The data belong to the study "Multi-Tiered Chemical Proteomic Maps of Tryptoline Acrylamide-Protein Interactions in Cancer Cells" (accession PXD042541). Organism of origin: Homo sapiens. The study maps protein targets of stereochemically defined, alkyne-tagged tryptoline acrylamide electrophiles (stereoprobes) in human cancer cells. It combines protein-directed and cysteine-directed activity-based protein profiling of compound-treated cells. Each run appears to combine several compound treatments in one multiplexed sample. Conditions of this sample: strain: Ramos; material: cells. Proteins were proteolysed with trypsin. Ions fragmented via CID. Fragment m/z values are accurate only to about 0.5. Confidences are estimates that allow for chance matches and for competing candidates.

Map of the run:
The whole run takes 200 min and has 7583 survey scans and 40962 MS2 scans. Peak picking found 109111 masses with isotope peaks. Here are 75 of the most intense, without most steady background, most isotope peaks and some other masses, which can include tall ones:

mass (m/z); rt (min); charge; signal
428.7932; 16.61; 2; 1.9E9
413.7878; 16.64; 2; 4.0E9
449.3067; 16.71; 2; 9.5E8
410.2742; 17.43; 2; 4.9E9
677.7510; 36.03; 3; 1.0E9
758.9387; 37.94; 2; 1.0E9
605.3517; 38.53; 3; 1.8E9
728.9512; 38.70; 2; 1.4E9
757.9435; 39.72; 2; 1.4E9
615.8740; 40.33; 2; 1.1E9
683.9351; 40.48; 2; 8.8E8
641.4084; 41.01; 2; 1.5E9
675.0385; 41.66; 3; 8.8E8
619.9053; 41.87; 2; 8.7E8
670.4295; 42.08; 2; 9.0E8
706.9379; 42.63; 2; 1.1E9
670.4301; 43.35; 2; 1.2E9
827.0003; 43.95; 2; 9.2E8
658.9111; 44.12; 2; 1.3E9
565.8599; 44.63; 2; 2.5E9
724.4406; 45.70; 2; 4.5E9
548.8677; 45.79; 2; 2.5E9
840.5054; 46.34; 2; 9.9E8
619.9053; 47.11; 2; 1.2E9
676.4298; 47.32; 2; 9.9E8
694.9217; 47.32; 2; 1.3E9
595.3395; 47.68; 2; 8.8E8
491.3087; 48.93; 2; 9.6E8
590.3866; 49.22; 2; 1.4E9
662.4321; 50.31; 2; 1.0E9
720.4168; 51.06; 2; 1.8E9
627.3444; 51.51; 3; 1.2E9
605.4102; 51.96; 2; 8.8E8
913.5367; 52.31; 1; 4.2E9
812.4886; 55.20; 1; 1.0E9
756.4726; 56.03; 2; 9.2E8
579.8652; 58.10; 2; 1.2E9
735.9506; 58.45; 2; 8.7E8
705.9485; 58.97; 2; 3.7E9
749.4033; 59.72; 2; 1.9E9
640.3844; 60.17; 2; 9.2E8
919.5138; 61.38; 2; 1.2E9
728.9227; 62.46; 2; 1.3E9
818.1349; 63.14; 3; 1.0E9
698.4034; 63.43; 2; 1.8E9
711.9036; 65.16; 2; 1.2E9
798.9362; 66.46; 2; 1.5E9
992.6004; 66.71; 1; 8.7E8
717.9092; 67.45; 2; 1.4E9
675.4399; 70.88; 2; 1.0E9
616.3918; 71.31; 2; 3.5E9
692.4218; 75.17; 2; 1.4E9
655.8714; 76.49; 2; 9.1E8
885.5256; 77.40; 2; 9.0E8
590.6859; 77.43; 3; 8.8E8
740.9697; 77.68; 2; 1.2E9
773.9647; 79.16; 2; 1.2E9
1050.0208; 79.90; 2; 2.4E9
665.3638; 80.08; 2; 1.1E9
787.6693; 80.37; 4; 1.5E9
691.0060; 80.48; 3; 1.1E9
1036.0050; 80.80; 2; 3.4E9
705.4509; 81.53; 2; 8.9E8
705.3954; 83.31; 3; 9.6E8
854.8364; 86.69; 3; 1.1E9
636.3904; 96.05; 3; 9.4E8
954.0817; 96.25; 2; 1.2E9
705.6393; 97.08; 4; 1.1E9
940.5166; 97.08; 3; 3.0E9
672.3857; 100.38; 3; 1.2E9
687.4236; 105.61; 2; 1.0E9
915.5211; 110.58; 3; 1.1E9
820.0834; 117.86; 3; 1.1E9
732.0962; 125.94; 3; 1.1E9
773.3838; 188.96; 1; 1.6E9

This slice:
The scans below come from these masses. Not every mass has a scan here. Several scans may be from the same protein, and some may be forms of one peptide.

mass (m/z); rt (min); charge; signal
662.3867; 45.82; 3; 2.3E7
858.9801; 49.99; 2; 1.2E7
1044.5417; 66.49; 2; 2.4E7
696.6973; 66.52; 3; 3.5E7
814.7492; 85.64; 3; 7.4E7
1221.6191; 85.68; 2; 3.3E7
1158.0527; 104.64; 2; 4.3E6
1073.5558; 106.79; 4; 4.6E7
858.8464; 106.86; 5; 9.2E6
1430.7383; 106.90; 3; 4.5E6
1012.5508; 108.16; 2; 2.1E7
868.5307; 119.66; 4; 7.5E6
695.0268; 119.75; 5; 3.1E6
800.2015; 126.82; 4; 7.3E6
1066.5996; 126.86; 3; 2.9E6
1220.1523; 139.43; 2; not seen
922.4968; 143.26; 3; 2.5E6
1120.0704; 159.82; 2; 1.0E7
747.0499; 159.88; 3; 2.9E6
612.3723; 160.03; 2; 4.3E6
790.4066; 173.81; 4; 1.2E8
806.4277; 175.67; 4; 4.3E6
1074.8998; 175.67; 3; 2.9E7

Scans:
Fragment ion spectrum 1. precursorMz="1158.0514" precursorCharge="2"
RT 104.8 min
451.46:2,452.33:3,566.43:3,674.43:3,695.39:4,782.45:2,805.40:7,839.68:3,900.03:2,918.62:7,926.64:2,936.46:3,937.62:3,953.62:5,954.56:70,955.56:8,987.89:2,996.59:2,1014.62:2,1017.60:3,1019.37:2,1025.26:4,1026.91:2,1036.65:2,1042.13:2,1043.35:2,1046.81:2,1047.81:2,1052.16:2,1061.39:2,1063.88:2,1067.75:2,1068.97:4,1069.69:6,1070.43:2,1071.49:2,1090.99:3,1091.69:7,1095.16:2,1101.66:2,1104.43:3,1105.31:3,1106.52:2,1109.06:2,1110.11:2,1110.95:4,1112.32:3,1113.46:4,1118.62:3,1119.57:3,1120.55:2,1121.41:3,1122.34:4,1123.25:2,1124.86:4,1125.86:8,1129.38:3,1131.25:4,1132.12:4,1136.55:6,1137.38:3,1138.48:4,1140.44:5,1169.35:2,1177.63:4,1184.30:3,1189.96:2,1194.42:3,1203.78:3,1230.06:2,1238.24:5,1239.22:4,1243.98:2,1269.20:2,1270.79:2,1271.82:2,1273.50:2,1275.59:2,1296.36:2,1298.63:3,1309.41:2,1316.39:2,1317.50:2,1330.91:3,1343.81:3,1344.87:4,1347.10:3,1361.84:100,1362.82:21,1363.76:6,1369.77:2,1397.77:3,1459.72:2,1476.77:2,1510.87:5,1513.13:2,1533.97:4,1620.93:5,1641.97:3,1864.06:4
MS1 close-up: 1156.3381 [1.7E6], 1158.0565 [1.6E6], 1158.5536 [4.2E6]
Best candidate: [TMTpro]-FNESGDPSC[Carbamidomethyl]VIMQNWAR
Match confidence: 0.99
Source protein: Spliceosome associated factor 3, U4/U6 recycling protein (SART3, Q15020)
Matched peaks: 566.43: b2, 674.43: y5, 782.45: b4, 839.68: b5, 918.62: y7, 937.62: b6-NH3, 954.56: b6, 955.56: b6 M+1, 1017.60: y8, 1177.63: y9, 1298.63: b9, 1343.81: y11-H2O, 1344.87: y11-NH3, 1361.84: y11, 1362.82: y11 M+1, 1397.77: b10, 1476.77: y12, 1510.87: b11, 1533.97: y13, 1620.93: y14, 1641.97: b12, 1864.06: y16

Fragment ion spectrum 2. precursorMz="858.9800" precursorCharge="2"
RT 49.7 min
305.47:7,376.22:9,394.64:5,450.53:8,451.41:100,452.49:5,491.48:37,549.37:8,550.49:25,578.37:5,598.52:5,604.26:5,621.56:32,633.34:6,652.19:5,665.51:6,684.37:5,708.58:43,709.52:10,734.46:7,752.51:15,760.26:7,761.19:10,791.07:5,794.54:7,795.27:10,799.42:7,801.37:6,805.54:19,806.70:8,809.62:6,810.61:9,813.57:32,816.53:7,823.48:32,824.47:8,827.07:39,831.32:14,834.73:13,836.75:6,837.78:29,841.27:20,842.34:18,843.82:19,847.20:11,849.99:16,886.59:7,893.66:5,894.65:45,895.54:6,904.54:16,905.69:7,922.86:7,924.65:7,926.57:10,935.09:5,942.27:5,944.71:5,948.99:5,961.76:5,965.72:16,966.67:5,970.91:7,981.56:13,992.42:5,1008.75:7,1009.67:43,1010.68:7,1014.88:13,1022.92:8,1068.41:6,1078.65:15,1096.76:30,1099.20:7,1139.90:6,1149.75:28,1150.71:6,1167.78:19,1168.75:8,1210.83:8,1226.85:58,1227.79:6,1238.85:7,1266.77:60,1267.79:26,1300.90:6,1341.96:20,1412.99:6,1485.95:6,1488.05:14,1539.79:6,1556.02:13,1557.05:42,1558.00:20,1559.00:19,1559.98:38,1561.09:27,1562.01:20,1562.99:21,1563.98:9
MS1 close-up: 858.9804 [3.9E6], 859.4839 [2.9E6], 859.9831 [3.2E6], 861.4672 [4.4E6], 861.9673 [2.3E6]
Best candidate: [TMTpro]-ADSSSAWSAVK[TMTpro]
Match confidence: 0.99
Source protein: E3 ubiquitin-protein ligase E3D (UBE3D, Q7Z6J8)
Matched peaks: 451.41: y1, 452.49: y1 M+1, 491.48: b2, 550.49: y2 or a3, 578.37: b3, 621.56: y3, 665.51: b4, 708.58: y4, 709.52: y4 M+1, 734.46: b5-H2O, 752.51: b5, 805.54: b6-H2O, 806.70: b6-H2O M+1, 823.48: b6, 824.47: b6 M+1, 849.99: parent-H2O²⁺, 894.65: y5, 895.54: y5 M+1, 965.72: y6, 966.67: y6 M+1, 1009.67: b7, 1010.68: b7 M+1, 1078.65: b8-H2O, 1096.76: b8, 1139.90: y8, 1149.75: b9-H2O, 1150.71: b9-H2O M+1, 1167.78: b9, 1168.75: b9 M+1, 1226.85: y9, 1227.79: y9 M+1, 1238.85: a10, 1266.77: b10, 1267.79: b10 M+1, 1341.96: y10

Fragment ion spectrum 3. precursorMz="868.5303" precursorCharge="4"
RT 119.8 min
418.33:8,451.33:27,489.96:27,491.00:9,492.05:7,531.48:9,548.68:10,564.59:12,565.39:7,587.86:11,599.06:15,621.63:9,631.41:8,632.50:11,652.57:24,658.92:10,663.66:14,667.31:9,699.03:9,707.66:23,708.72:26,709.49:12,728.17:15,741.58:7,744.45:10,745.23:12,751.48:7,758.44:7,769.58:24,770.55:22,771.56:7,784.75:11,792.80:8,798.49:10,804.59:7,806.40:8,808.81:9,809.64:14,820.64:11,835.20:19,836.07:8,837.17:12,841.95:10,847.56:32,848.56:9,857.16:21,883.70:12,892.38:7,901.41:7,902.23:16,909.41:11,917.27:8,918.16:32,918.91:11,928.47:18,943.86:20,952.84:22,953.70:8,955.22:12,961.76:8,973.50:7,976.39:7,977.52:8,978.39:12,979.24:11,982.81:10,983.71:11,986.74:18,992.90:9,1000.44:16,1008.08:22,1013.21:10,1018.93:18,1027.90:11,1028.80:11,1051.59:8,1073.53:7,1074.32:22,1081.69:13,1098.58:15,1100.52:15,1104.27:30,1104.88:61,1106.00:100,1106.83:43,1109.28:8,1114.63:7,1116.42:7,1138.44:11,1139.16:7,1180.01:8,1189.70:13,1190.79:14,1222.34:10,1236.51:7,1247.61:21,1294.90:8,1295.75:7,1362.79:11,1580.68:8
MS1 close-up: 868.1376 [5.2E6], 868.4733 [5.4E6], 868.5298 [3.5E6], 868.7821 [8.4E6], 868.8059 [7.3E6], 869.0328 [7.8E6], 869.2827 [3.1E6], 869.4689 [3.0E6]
Best candidate: [TMTpro]-LQK[TMTpro]PVEIAEDATLEETLVK[TMTpro]K[TMTpro]
Match confidence: 0.99
Source protein: PIN2/TERF1-interacting telomerase inhibitor 1 (PINX1, Q96BK5)
Matched peaks: 418.33: b1, 451.33: y1, 489.96: b3²⁺, 587.86: b5²⁺, 599.06: y5²⁺, 652.57: b6²⁺, 663.66: y6²⁺, 728.17: y7²⁺, 744.45: b8²⁺, 784.75: y8²⁺, 835.20: y9²⁺, 883.70: y2, 902.23: b11²⁺, 952.84: b12²⁺, 961.76: b3-NH3, 982.81: y3, 992.90: y12²⁺, 1073.53: b14²⁺, 1138.44: b15²⁺, 1247.61: y17²⁺, 1294.90: b18²⁺

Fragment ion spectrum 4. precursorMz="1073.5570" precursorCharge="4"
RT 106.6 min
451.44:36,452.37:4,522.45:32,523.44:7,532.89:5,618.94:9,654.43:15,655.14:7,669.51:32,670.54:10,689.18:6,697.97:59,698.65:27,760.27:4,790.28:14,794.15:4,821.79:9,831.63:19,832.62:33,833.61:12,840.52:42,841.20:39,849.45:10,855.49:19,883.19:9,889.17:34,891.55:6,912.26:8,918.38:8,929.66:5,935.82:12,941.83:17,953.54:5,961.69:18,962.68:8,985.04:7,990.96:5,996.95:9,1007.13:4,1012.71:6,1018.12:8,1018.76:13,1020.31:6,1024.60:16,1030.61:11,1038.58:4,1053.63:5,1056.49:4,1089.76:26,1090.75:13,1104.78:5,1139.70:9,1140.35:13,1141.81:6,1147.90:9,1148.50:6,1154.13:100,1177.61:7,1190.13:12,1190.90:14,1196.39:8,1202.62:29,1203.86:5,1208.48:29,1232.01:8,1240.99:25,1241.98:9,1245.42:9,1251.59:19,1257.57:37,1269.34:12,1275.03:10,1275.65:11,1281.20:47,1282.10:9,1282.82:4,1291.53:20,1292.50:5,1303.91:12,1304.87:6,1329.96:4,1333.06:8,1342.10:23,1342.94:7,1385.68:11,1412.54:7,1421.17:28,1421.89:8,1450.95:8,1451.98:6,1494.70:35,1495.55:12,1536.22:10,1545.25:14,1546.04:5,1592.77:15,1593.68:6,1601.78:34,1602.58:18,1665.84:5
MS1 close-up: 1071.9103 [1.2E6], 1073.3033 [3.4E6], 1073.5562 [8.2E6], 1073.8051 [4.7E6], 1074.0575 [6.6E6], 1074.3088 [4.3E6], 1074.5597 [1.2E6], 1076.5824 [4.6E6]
Best candidate: [TMTpro]-K[TMTpro]TPEGDASPSTPEEN[Deamidated]ETTTTSAFTIQEYFAK[TMTpro]
Match confidence: 0.85
Source protein: PIN2/TERF1-interacting telomerase inhibitor 1 (PINX1, Q96BK5)
Matched peaks: 451.44: y1, 452.37: y1 M+1, 522.45: y2, 523.44: y2 M+1, 532.89: b4²⁺, 618.94: b6²⁺, 654.43: b7²⁺, 669.51: y3, 670.54: y3 M+1, 697.97: b8²⁺, 790.28: b10²⁺, 832.62: y4, 833.61: y4 M+1, 840.52: b11²⁺, 889.17: b12²⁺, 935.82: b3, 953.54: b13²⁺, 961.69: y5, 962.68: y5 M+1, 1007.13: y15²⁺, 1018.12: b14²⁺, 1089.76: y6, 1090.75: y6 M+1, 1104.78: b5-NH3, 1140.35: b16²⁺, 1190.90: b17²⁺, 1202.62: y7, 1282.82: b19-H2O²⁺, 1303.91: y8, 1304.87: y8 M+1, 1342.10: b20²⁺, 1385.68: b21²⁺, 1421.17: b22²⁺, 1450.95: y9, 1451.98: y9 M+1, 1494.70: b23²⁺, 1545.25: b24²⁺, 1601.78: b25²⁺, 1665.84: b26²⁺

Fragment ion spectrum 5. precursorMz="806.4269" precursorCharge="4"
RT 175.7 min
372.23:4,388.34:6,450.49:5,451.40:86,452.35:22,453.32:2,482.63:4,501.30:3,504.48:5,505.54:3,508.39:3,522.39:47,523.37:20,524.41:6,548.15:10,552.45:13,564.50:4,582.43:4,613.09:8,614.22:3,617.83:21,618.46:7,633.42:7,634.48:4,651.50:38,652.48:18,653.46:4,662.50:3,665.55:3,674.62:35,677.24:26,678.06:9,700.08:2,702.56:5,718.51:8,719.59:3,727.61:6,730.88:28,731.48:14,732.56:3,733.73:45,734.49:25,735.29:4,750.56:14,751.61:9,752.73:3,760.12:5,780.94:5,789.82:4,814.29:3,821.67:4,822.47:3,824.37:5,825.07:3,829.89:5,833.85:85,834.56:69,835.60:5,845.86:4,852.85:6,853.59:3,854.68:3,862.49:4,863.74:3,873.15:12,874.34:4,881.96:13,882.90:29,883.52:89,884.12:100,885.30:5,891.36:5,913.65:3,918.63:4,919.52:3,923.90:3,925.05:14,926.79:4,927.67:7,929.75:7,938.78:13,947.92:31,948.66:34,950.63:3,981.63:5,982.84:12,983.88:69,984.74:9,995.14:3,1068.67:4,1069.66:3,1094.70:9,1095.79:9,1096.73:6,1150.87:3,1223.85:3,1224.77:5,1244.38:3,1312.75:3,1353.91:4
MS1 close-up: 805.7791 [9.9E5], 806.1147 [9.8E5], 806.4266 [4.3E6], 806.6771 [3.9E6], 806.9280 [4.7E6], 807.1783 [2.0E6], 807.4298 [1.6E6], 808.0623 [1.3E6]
Best candidate: [TMTpro]-FFQSFSDALIDEDPQAALEELTK[TMTpro]
Match confidence: 0.90
Source protein: Protein SGT1 homolog (SUGT1, Q9Y2Z0)
Matched peaks: 451.40: y1, 552.45: y2, 617.83: b8²⁺, 665.55: y3, 674.62: b9²⁺, 727.61: b3, 760.12: y11²⁺, 873.15: y13-H2O²⁺, 881.96: y13²⁺, 938.78: y14²⁺, 995.14: y15²⁺, 1312.75: y21²⁺

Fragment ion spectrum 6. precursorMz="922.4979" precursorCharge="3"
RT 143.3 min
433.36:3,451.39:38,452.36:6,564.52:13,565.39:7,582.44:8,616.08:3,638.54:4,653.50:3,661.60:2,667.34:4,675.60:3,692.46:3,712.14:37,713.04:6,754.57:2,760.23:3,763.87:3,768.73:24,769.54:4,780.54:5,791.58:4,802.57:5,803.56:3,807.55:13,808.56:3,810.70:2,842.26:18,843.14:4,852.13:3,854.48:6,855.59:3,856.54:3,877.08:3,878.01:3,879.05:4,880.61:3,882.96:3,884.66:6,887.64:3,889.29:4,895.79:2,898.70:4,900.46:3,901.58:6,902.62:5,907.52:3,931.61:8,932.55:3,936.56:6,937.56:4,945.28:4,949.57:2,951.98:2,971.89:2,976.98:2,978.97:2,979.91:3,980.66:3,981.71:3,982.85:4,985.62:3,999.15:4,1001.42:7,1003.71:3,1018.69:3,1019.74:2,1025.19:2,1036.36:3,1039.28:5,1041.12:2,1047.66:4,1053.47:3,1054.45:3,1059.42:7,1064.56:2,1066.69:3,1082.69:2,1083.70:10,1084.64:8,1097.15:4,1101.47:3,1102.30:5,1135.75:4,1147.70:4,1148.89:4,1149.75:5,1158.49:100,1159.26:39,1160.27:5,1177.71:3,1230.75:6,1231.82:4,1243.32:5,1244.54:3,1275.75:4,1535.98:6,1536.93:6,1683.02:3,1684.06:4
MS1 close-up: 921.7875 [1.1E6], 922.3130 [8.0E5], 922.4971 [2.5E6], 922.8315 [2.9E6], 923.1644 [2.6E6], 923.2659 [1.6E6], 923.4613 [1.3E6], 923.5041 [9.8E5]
Best candidate: [TMTpro]-QQQLESEQFLFFEDQLK[TMTpro]
Match confidence: 0.99
Source protein: AMSH-like protease (STAMBPL1, Q96FJ0)
Matched peaks: 451.39: y1, 452.36: y1 M+1, 564.52: y2, 692.46: y3, 712.14: b9²⁺, 768.73: b10²⁺, 802.57: b4, 803.56: b4 M+1, 807.55: y4, 808.56: y4 M+1, 842.26: b11²⁺, 931.61: b5, 932.55: b5 M+1, 936.56: y5, 937.56: y5 M+1, 1018.69: b6, 1019.74: b6 M+1, 1066.69: y6-NH3, 1083.70: y6, 1084.64: y6 M+1, 1147.70: b7, 1158.49: b16²⁺, 1230.75: y7, 1231.82: y7 M+1, 1275.75: b8, 1535.98: b10, 1536.93: b10 M+1, 1683.02: b11, 1684.06: b11 M+1

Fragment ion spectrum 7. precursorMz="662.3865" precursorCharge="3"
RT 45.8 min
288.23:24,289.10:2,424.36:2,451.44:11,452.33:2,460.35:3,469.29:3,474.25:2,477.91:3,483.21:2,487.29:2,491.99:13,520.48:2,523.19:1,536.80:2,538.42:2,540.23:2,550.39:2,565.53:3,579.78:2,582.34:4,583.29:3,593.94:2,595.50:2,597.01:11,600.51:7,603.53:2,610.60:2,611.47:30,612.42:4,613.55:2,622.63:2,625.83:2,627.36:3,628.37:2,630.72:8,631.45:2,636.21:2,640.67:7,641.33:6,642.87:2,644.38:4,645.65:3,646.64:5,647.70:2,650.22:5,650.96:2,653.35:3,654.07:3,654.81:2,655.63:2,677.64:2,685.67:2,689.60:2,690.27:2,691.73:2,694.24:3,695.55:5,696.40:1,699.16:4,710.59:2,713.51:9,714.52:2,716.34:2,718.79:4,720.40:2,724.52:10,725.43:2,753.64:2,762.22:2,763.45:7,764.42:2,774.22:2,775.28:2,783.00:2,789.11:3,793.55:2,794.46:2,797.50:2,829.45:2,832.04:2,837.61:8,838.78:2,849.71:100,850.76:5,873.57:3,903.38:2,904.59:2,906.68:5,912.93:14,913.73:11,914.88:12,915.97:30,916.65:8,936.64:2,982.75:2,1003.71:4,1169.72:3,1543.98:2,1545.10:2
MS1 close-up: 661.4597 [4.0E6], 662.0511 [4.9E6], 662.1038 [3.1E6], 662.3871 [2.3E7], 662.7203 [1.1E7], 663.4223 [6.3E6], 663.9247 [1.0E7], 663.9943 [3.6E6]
Best candidate: [TMTpro]-SASK[TMTpro]PIGFEGDLR
Match confidence: 0.99
Source protein: Actin-related protein 8 (ACTR8, Q9H981)
Matched peaks: 288.23: y2, 460.35: y4, 491.99: b4²⁺, 597.01: b6²⁺, 699.16: b8²⁺, 763.45: b9²⁺, 793.55: y7, 797.50: y12²⁺, 849.71: b11²⁺, 1003.71: y9

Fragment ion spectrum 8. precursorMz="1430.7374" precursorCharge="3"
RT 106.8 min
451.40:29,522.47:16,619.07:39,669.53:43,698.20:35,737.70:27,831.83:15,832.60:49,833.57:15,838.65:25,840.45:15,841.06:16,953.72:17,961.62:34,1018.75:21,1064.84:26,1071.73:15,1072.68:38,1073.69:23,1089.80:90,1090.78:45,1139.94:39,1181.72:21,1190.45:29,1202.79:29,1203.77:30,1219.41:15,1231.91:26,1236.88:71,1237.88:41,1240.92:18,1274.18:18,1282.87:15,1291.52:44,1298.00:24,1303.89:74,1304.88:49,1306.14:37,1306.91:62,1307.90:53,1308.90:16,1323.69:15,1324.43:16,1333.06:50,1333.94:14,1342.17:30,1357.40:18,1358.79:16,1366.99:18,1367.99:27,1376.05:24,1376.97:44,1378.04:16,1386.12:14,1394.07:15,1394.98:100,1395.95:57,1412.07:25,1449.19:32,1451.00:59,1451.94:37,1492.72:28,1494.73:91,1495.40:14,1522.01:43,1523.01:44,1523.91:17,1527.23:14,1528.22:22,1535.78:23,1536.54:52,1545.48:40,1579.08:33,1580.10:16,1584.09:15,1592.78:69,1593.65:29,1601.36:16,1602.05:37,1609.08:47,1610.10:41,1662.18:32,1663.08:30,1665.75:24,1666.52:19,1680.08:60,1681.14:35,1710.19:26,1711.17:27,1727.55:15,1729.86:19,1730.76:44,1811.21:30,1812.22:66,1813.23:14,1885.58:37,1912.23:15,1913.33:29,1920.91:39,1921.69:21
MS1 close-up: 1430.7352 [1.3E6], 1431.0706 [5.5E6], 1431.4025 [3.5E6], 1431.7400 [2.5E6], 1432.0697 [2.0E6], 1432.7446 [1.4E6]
Compared with scan 4, this peptide measures about 1.01 Da lighter. Shared peaks include scan 4's y2, y3, y4, y5, y6, y7, y8 and y9.
Best candidate: [TMTpro]-K[TMTpro]TPEGDASPSTPEENETTTTSAFTIQEYFAK[TMTpro]
Match confidence: 0.99
Source protein: PIN2/TERF1-interacting telomerase inhibitor 1 (PINX1, Q96BK5)
Matched peaks: 451.40: y1, 522.47: y2, 619.07: b6²⁺, 669.53: y3, 698.20: b8²⁺, 737.70: b1, 832.60: y4, 833.57: y4 M+1, 838.65: b2, 953.72: b13²⁺, 961.62: y5, 1064.84: b4, 1071.73: y16²⁺ or y6-H2O, 1089.80: y6, 1090.78: y6 M+1, 1139.94: b16²⁺, 1190.45: b17²⁺, 1202.79: y7, 1231.91: b18-H2O²⁺, 1236.88: b6, 1237.88: b6 M+1, 1240.92: b18²⁺, 1291.52: b19²⁺, 1303.89: y8, 1304.88: y8 M+1, 1306.14: y20²⁺, 1366.99: a8, 1394.98: b8, 1395.95: b8 M+1, 1412.07: b22-H2O²⁺, 1449.19: y23²⁺, 1451.00: y9, 1451.94: y9 M+1, 1494.73: b23²⁺, 1522.01: y10, 1523.01: y10 M+1, 1528.22: y25²⁺, 1579.08: b10, 1580.10: b10 M+1, 1601.36: b25²⁺, 1609.08: y11, 1610.10: y11 M+1, 1665.75: b26²⁺, 1680.08: b11, 1681.14: b11 M+1, 1710.19: y12, 1711.17: y12 M+1, 1811.21: y13, 1912.23: y14, 1920.91: b30²⁺

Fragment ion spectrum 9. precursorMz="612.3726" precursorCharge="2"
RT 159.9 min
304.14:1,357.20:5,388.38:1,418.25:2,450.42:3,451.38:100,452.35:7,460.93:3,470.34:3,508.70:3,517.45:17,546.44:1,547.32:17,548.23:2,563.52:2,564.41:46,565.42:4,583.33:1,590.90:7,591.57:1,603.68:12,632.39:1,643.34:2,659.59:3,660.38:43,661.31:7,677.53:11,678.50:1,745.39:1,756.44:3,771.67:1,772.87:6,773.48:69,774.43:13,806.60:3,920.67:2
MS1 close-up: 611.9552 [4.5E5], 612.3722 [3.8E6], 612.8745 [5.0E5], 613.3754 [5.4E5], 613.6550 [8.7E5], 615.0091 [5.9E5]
Best candidate: [TMTpro]-IQ[Deamidated]LIFER
Match confidence: 0.98
Source protein: Spliceosome associated factor 3, U4/U6 recycling protein (SART3, Q15020)
Matched peaks: 451.38: y3, 452.35: y3 M+1, 547.32: b2, 548.23: b2 M+1, 564.41: y4, 565.42: y4 M+1, 603.68: parent-H2O²⁺, 643.34: b3-NH3, 659.59: y5-H2O, 660.38: b3, 661.31: b3 M+1, 677.53: y5, 678.50: y5 M+1, 756.44: b4-NH3, 773.48: b4, 774.43: b4 M+1, 806.60: y6, 920.67: b5

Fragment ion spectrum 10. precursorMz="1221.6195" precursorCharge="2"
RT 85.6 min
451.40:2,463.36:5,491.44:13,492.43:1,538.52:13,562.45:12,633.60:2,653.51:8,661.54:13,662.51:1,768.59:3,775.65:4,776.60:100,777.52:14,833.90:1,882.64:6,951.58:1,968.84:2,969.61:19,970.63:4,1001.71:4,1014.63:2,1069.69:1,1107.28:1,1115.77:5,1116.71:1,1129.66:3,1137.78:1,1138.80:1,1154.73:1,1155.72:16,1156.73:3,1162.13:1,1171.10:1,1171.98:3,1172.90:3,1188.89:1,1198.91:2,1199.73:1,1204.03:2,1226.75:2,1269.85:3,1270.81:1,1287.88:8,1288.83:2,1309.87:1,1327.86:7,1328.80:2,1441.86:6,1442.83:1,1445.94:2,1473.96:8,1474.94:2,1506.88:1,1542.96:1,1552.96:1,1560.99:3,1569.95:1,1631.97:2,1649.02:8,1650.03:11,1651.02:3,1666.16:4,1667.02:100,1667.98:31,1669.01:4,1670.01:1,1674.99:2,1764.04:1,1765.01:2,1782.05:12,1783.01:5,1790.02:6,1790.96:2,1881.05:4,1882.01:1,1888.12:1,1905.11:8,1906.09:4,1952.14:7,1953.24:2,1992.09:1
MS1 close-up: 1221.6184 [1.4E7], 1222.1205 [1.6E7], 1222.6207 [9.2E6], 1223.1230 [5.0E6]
Best candidate: [TMTpro]-WAVDPQNTAWSNDDSK[TMTpro]
Match confidence: 0.99
Source protein: PIN2/TERF1-interacting telomerase inhibitor 1 (PINX1, Q96BK5)
Matched peaks: 451.40: y1, 463.36: a1, 491.44: b1, 492.43: b1 M+1, 538.52: y2, 562.45: b2, 633.60: a3, 653.51: y3, 661.54: b3, 662.51: b3 M+1, 768.59: y4, 776.60: b4, 777.52: b4 M+1, 882.64: y5, 969.61: y6, 970.63: y6 M+1, 1001.71: b6, 1115.77: b7, 1116.71: b7 M+1, 1155.72: y7, 1156.73: y7 M+1, 1269.85: b9-H2O, 1287.88: b9, 1288.83: b9 M+1, 1327.86: y9, 1328.80: y9 M+1, 1441.86: y10, 1442.83: y10 M+1, 1473.96: b10, 1474.94: b10 M+1, 1542.96: b11-H2O, 1560.99: b11, 1649.02: y12-H2O, 1650.03: y12-NH3, 1651.02: y12-NH3 M+1, 1667.02: y12, 1667.98: y12 M+1, 1674.99: b12, 1782.05: y13, 1783.01: y13 M+1, 1790.02: b13, 1790.96: b13 M+1, 1881.05: y14, 1882.01: y14 M+1, 1905.11: b14, 1906.09: b14 M+1, 1952.14: y15, 1953.24: y15 M+1, 1992.09: b15

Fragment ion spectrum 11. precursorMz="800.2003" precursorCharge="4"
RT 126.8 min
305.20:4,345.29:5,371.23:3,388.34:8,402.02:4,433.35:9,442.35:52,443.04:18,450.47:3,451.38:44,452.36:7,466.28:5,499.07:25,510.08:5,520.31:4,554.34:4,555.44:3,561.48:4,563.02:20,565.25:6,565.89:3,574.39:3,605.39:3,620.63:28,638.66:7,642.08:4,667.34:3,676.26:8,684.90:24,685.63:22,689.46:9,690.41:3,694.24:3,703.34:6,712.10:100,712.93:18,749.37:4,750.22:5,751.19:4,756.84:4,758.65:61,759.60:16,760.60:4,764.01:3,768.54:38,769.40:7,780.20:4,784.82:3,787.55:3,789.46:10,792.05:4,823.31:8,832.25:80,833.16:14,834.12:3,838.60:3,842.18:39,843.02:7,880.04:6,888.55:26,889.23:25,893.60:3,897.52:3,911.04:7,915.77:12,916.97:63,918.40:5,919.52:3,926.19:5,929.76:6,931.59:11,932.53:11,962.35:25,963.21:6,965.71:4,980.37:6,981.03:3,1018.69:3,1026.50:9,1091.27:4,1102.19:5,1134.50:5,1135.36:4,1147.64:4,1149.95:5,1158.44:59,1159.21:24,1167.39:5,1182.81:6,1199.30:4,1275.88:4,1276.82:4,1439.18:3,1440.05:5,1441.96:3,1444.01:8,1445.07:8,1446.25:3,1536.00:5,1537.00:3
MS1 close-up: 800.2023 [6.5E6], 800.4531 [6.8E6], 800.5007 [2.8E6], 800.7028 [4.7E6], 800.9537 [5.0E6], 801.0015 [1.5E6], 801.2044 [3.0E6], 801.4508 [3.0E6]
Against scan 6, the neutral mass is about 432.30 Da heavier. Shared peaks include that scan's b6, b7, b9²⁺, b10, b10²⁺, b11²⁺, b16²⁺ and y1.
Best candidate: [TMTpro]-QQQLESEQFLFFEDQLK[TMTpro]K[TMTpro]
Match confidence: 0.99
Source protein: AMSH-like protease (STAMBPL1, Q96FJ0)
Matched peaks: 433.35: b1 or y1-H2O, 442.35: y2²⁺, 451.38: y1, 452.36: y1 M+1, 499.07: y3²⁺, 561.48: b2, 563.02: y4²⁺, 620.63: y5²⁺, 689.46: b3, 690.41: b3 M+1, 712.10: b9²⁺, 758.65: y7²⁺, 768.54: b10²⁺, 832.25: y8²⁺, 842.18: b11²⁺, 888.55: y9²⁺, 915.77: b12²⁺, 931.59: b5, 962.35: y10²⁺, 1018.69: b6, 1026.50: y11²⁺, 1147.64: b7, 1158.44: b16²⁺, 1536.00: b10, 1537.00: b10 M+1

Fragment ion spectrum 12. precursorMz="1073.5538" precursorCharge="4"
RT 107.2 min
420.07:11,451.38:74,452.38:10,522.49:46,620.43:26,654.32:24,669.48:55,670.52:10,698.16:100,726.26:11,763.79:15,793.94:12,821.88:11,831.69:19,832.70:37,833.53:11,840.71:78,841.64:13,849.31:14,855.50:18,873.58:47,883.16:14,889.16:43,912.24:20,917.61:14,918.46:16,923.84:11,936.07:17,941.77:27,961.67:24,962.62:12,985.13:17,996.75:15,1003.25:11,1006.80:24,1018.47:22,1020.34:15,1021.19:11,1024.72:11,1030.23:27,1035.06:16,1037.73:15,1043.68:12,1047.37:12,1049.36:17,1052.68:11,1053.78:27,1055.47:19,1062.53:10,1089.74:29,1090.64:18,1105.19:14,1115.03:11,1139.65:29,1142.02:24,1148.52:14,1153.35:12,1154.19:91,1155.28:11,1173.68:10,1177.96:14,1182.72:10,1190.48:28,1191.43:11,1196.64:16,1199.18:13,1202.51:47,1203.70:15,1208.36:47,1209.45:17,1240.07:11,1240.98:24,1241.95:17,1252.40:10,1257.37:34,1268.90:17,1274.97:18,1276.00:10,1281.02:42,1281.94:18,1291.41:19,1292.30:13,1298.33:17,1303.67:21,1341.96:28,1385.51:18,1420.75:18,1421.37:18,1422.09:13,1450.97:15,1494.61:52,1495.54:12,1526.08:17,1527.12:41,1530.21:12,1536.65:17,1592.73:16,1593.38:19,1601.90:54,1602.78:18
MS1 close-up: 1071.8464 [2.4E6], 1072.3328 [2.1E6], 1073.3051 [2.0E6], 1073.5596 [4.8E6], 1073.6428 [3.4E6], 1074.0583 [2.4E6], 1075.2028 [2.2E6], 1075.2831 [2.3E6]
The same precursor as scan 4. Shared peaks include that scan's y2, y3, y4, y5, y6, y7, y8 and y9.
Best candidate: [TMTpro]-K[TMTpro]TPEGDASPSTPEEN[Deamidated]ETTTTSAFTIQEYFAK[TMTpro]
Match confidence: 0.55
Other candidates: [TMTpro]-K[TMTpro]TPEGDASPSTPEENETTTTSAFTIQEYFAK[TMTpro] with an M+1 precursor (confidence 0.10)
Source protein: PIN2/TERF1-interacting telomerase inhibitor 1 (PINX1, Q96BK5), if the peptide is right
Matched peaks (top candidate): 420.07: b2²⁺, 451.38: y1, 452.38: y1 M+1, 522.49: y2, 669.48: y3, 670.52: y3 M+1, 698.16: b8²⁺, 832.70: y4, 833.53: y4 M+1, 840.71: b11²⁺, 889.16: b12²⁺, 917.61: b3-H2O, 961.67: y5, 962.62: y5 M+1, 1089.74: y6, 1090.64: y6 M+1, 1202.51: y7, 1203.70: y7 M+1, 1303.67: y8, 1421.37: b22²⁺, 1450.97: y9, 1494.61: b23²⁺, 1601.90: b25²⁺

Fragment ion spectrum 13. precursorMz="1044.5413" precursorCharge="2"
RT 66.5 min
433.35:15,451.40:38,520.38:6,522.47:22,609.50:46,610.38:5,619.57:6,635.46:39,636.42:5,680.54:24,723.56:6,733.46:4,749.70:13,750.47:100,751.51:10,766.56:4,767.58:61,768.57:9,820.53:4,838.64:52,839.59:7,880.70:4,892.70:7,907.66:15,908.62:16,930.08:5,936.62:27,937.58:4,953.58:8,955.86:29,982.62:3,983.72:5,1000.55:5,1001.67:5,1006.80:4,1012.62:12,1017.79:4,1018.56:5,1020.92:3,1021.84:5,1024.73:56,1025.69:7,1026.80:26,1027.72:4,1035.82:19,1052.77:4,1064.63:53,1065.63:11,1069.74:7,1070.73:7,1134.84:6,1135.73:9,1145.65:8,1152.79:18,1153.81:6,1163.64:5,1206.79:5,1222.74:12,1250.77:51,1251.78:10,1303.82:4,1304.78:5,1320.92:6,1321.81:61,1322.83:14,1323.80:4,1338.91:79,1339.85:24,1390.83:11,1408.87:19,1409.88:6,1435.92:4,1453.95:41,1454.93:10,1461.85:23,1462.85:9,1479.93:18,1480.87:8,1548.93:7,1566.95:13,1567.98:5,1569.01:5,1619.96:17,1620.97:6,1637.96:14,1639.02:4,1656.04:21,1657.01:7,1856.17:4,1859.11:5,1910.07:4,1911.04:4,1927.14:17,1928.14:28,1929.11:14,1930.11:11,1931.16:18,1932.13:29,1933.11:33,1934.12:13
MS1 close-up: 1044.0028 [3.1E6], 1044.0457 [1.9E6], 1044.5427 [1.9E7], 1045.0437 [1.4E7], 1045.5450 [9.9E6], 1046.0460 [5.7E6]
Best candidate: [TMTpro]-QSDDWQWASASAK[TMTpro]
Match confidence: 0.99
Source protein: HAUS augmin-like complex subunit 7 (HAUS7, Q99871)
Matched peaks: 433.35: b1, 451.40: y1, 520.38: b2, 522.47: y2, 609.50: y3, 610.38: y3 M+1, 635.46: b3, 636.42: b3 M+1, 680.54: y4, 733.46: b4-NH3, 750.47: b4, 751.51: b4 M+1, 767.58: y5, 768.57: y5 M+1, 820.53: y6-H2O, 838.64: y6, 839.59: y6 M+1, 908.62: a5, 936.62: b5, 937.58: b5 M+1, 1006.80: y7-H2O, 1024.73: y7, 1025.69: y7 M+1, 1035.82: parent-H2O²⁺, 1064.63: b6, 1065.63: b6 M+1, 1134.84: y8-H2O, 1135.73: y8-NH3, 1152.79: y8, 1153.81: y8 M+1, 1222.74: a7, 1250.77: b7, 1251.78: b7 M+1, 1303.82: b8-H2O, 1304.78: b8-NH3, 1320.92: y9-H2O, 1321.81: b8, 1322.83: b8 M+1, 1338.91: y9, 1339.85: y9 M+1, 1390.83: b9-H2O, 1408.87: b9, 1409.88: b9 M+1, 1435.92: y10-H2O, 1453.95: y10, 1454.93: y10 M+1, 1461.85: b10-H2O, 1462.85: b10-H2O M+1, 1479.93: b10, 1480.87: b10 M+1, 1548.93: b11-H2O, 1566.95: b11, 1567.98: b11 M+1, 1619.96: b12-H2O, 1637.96: b12 or y12-H2O, 1656.04: y12, 1657.01: y12 M+1

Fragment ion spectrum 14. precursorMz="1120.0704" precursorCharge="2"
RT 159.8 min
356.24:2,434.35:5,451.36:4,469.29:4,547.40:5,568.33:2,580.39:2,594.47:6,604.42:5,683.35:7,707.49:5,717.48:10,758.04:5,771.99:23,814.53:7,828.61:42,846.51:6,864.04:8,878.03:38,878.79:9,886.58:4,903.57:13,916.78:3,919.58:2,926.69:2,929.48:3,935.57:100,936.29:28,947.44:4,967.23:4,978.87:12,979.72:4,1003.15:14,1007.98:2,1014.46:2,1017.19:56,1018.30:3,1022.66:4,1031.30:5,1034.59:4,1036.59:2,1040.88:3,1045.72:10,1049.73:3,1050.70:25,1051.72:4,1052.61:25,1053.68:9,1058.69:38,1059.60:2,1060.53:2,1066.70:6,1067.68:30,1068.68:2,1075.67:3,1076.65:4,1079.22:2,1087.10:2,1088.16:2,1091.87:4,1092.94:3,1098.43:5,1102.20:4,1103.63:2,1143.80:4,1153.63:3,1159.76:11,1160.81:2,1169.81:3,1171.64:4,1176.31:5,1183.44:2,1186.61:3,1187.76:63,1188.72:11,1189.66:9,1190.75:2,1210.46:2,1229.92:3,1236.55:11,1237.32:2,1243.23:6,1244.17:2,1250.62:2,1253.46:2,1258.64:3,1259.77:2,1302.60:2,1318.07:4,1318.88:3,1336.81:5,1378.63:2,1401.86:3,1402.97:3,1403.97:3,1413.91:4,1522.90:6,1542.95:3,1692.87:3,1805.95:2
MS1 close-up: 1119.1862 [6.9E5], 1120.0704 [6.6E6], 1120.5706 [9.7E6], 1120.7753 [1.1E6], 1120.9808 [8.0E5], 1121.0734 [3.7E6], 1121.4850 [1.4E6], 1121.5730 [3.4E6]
Best candidate: [TMTpro]-EIGLWFHPEELVDYTS
Match confidence: 0.99
Source protein: Nucleoside diphosphate kinase A (NME1, P15531)
Matched peaks: 434.35: b1, 547.40: b2, 604.42: b3, 717.48: b4, 771.99: b10²⁺, 828.61: b11²⁺, 878.03: b12²⁺, 903.57: b5, 935.57: b13²⁺, 1017.19: b14²⁺, 1022.66: a6, 1034.59: y9-H2O, 1050.70: b6, 1051.72: b6 M+1, 1052.61: y9, 1053.68: y9 M+1, 1058.69: b15-H2O²⁺, 1067.68: b15²⁺, 1159.76: a7, 1169.81: b7-H2O, 1171.64: y10-H2O, 1187.76: b7, 1188.72: b7 M+1, 1189.66: y10, 1190.75: y10 M+1, 1336.81: y11, 1413.91: b9, 1522.90: y12, 1542.95: b10, 1692.87: y14, 1805.95: y15

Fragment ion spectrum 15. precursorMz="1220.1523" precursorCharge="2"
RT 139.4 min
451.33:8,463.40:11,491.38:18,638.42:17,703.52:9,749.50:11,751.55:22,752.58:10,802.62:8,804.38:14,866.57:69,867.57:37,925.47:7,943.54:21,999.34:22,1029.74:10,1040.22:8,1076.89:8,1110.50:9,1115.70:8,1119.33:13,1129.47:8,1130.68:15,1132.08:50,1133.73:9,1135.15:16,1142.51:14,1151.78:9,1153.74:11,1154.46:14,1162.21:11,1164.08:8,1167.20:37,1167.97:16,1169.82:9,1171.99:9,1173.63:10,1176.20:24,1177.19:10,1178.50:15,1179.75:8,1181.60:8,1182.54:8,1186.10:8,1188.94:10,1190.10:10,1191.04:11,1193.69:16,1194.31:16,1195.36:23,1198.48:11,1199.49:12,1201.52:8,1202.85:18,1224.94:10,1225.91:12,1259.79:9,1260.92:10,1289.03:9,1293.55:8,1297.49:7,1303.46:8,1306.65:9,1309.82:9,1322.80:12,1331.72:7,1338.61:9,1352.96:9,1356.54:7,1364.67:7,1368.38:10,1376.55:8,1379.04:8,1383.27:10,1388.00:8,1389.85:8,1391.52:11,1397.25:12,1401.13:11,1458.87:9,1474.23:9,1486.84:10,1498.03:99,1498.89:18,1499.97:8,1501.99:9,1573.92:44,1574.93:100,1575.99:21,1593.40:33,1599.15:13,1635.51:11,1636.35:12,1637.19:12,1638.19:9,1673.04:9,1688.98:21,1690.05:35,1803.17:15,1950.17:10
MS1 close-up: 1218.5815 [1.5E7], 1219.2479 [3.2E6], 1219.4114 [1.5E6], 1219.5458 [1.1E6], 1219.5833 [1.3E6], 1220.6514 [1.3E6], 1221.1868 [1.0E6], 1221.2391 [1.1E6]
Best candidate: [TMTpro]-WFLN[Deamidated]GQEETAGVVSTNLIR
Match confidence: 0.98
Source protein: HLA class II histocompatibility antigen, DP beta 1 chain (HLA-DPB1, P04440)
Matched peaks: 463.40: a1, 491.38: b1, 638.42: b2, 703.52: y6, 751.55: b3, 752.58: b3 M+1, 802.62: y7, 866.57: b4, 867.57: b4 M+1, 1029.74: y10, 1130.68: y11, 1259.79: y12, 1309.82: b8, 1573.92: y15, 1688.98: y16

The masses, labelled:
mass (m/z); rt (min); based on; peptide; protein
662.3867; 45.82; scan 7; [TMTpro]-SASK[TMTpro]PIGFEGDLR; ACTR8
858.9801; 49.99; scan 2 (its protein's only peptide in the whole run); [TMTpro]-ADSSSAWSAVK[TMTpro]; UBE3D (rests on one peptide)
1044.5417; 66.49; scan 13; [TMTpro]-QSDDWQWASASAK[TMTpro]; HAUS7
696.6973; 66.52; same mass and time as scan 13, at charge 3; [TMTpro]-QSDDWQWASASAK[TMTpro]; HAUS7
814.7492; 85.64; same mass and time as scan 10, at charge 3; [TMTpro]-WAVDPQNTAWSNDDSK[TMTpro]; PINX1
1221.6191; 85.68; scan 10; [TMTpro]-WAVDPQNTAWSNDDSK[TMTpro]; PINX1
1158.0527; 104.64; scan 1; [TMTpro]-FNESGDPSC[Carbamidomethyl]VIMQNWAR; SART3
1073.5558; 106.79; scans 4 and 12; [TMTpro]-K[TMTpro]TPEGDASPSTPEEN[Deamidated]ETTTTSAFTIQEYFAK[TMTpro]; PINX1
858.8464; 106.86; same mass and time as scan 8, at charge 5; [TMTpro]-K[TMTpro]TPEGDASPSTPEENETTTTSAFTIQEYFAK[TMTpro]; PINX1
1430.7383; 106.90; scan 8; [TMTpro]-K[TMTpro]TPEGDASPSTPEENETTTTSAFTIQEYFAK[TMTpro]; PINX1
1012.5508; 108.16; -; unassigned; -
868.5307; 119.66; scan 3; [TMTpro]-LQK[TMTpro]PVEIAEDATLEETLVK[TMTpro]K[TMTpro]; PINX1
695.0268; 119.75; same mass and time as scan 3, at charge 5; [TMTpro]-LQK[TMTpro]PVEIAEDATLEETLVK[TMTpro]K[TMTpro]; PINX1
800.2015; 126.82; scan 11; [TMTpro]-QQQLESEQFLFFEDQLK[TMTpro]K[TMTpro]; STAMBPL1
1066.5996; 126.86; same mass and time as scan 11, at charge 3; [TMTpro]-QQQLESEQFLFFEDQLK[TMTpro]K[TMTpro]; STAMBPL1
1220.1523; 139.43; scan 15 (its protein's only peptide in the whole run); [TMTpro]-WFLN[Deamidated]GQEETAGVVSTNLIR; HLA-DPB1 (rests on one peptide)
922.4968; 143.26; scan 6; [TMTpro]-QQQLESEQFLFFEDQLK[TMTpro]; STAMBPL1
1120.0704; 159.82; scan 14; [TMTpro]-EIGLWFHPEELVDYTS; NME1
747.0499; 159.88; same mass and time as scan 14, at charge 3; [TMTpro]-EIGLWFHPEELVDYTS; NME1
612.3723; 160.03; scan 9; [TMTpro]-IQ[Deamidated]LIFER; SART3
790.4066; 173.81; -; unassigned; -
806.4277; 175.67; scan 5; [TMTpro]-FFQSFSDALIDEDPQAALEELTK[TMTpro]; SUGT1
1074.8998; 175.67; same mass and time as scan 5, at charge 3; [TMTpro]-FFQSFSDALIDEDPQAALEELTK[TMTpro]; SUGT1

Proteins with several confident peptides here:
- Scans 1 and 9: 2 peptides of Spliceosome associated factor 3, U4/U6 recycling protein (SART3, Q15020). These scans cover residues 329-335 and 464-480 of its 963 residues.
- Scans 3, 4, 8 and 10: 3 peptides of PIN2/TERF1-interacting telomerase inhibitor 1 (PINX1, Q96BK5). These scans cover residues 13-28, 154-184 and 302-321 of its 328 residues. Scan 12 may belong here too.
- Scans 6 and 11: 2 peptides of AMSH-like protease (STAMBPL1, Q96FJ0). These scans cover residues 169-186 of its 436 residues.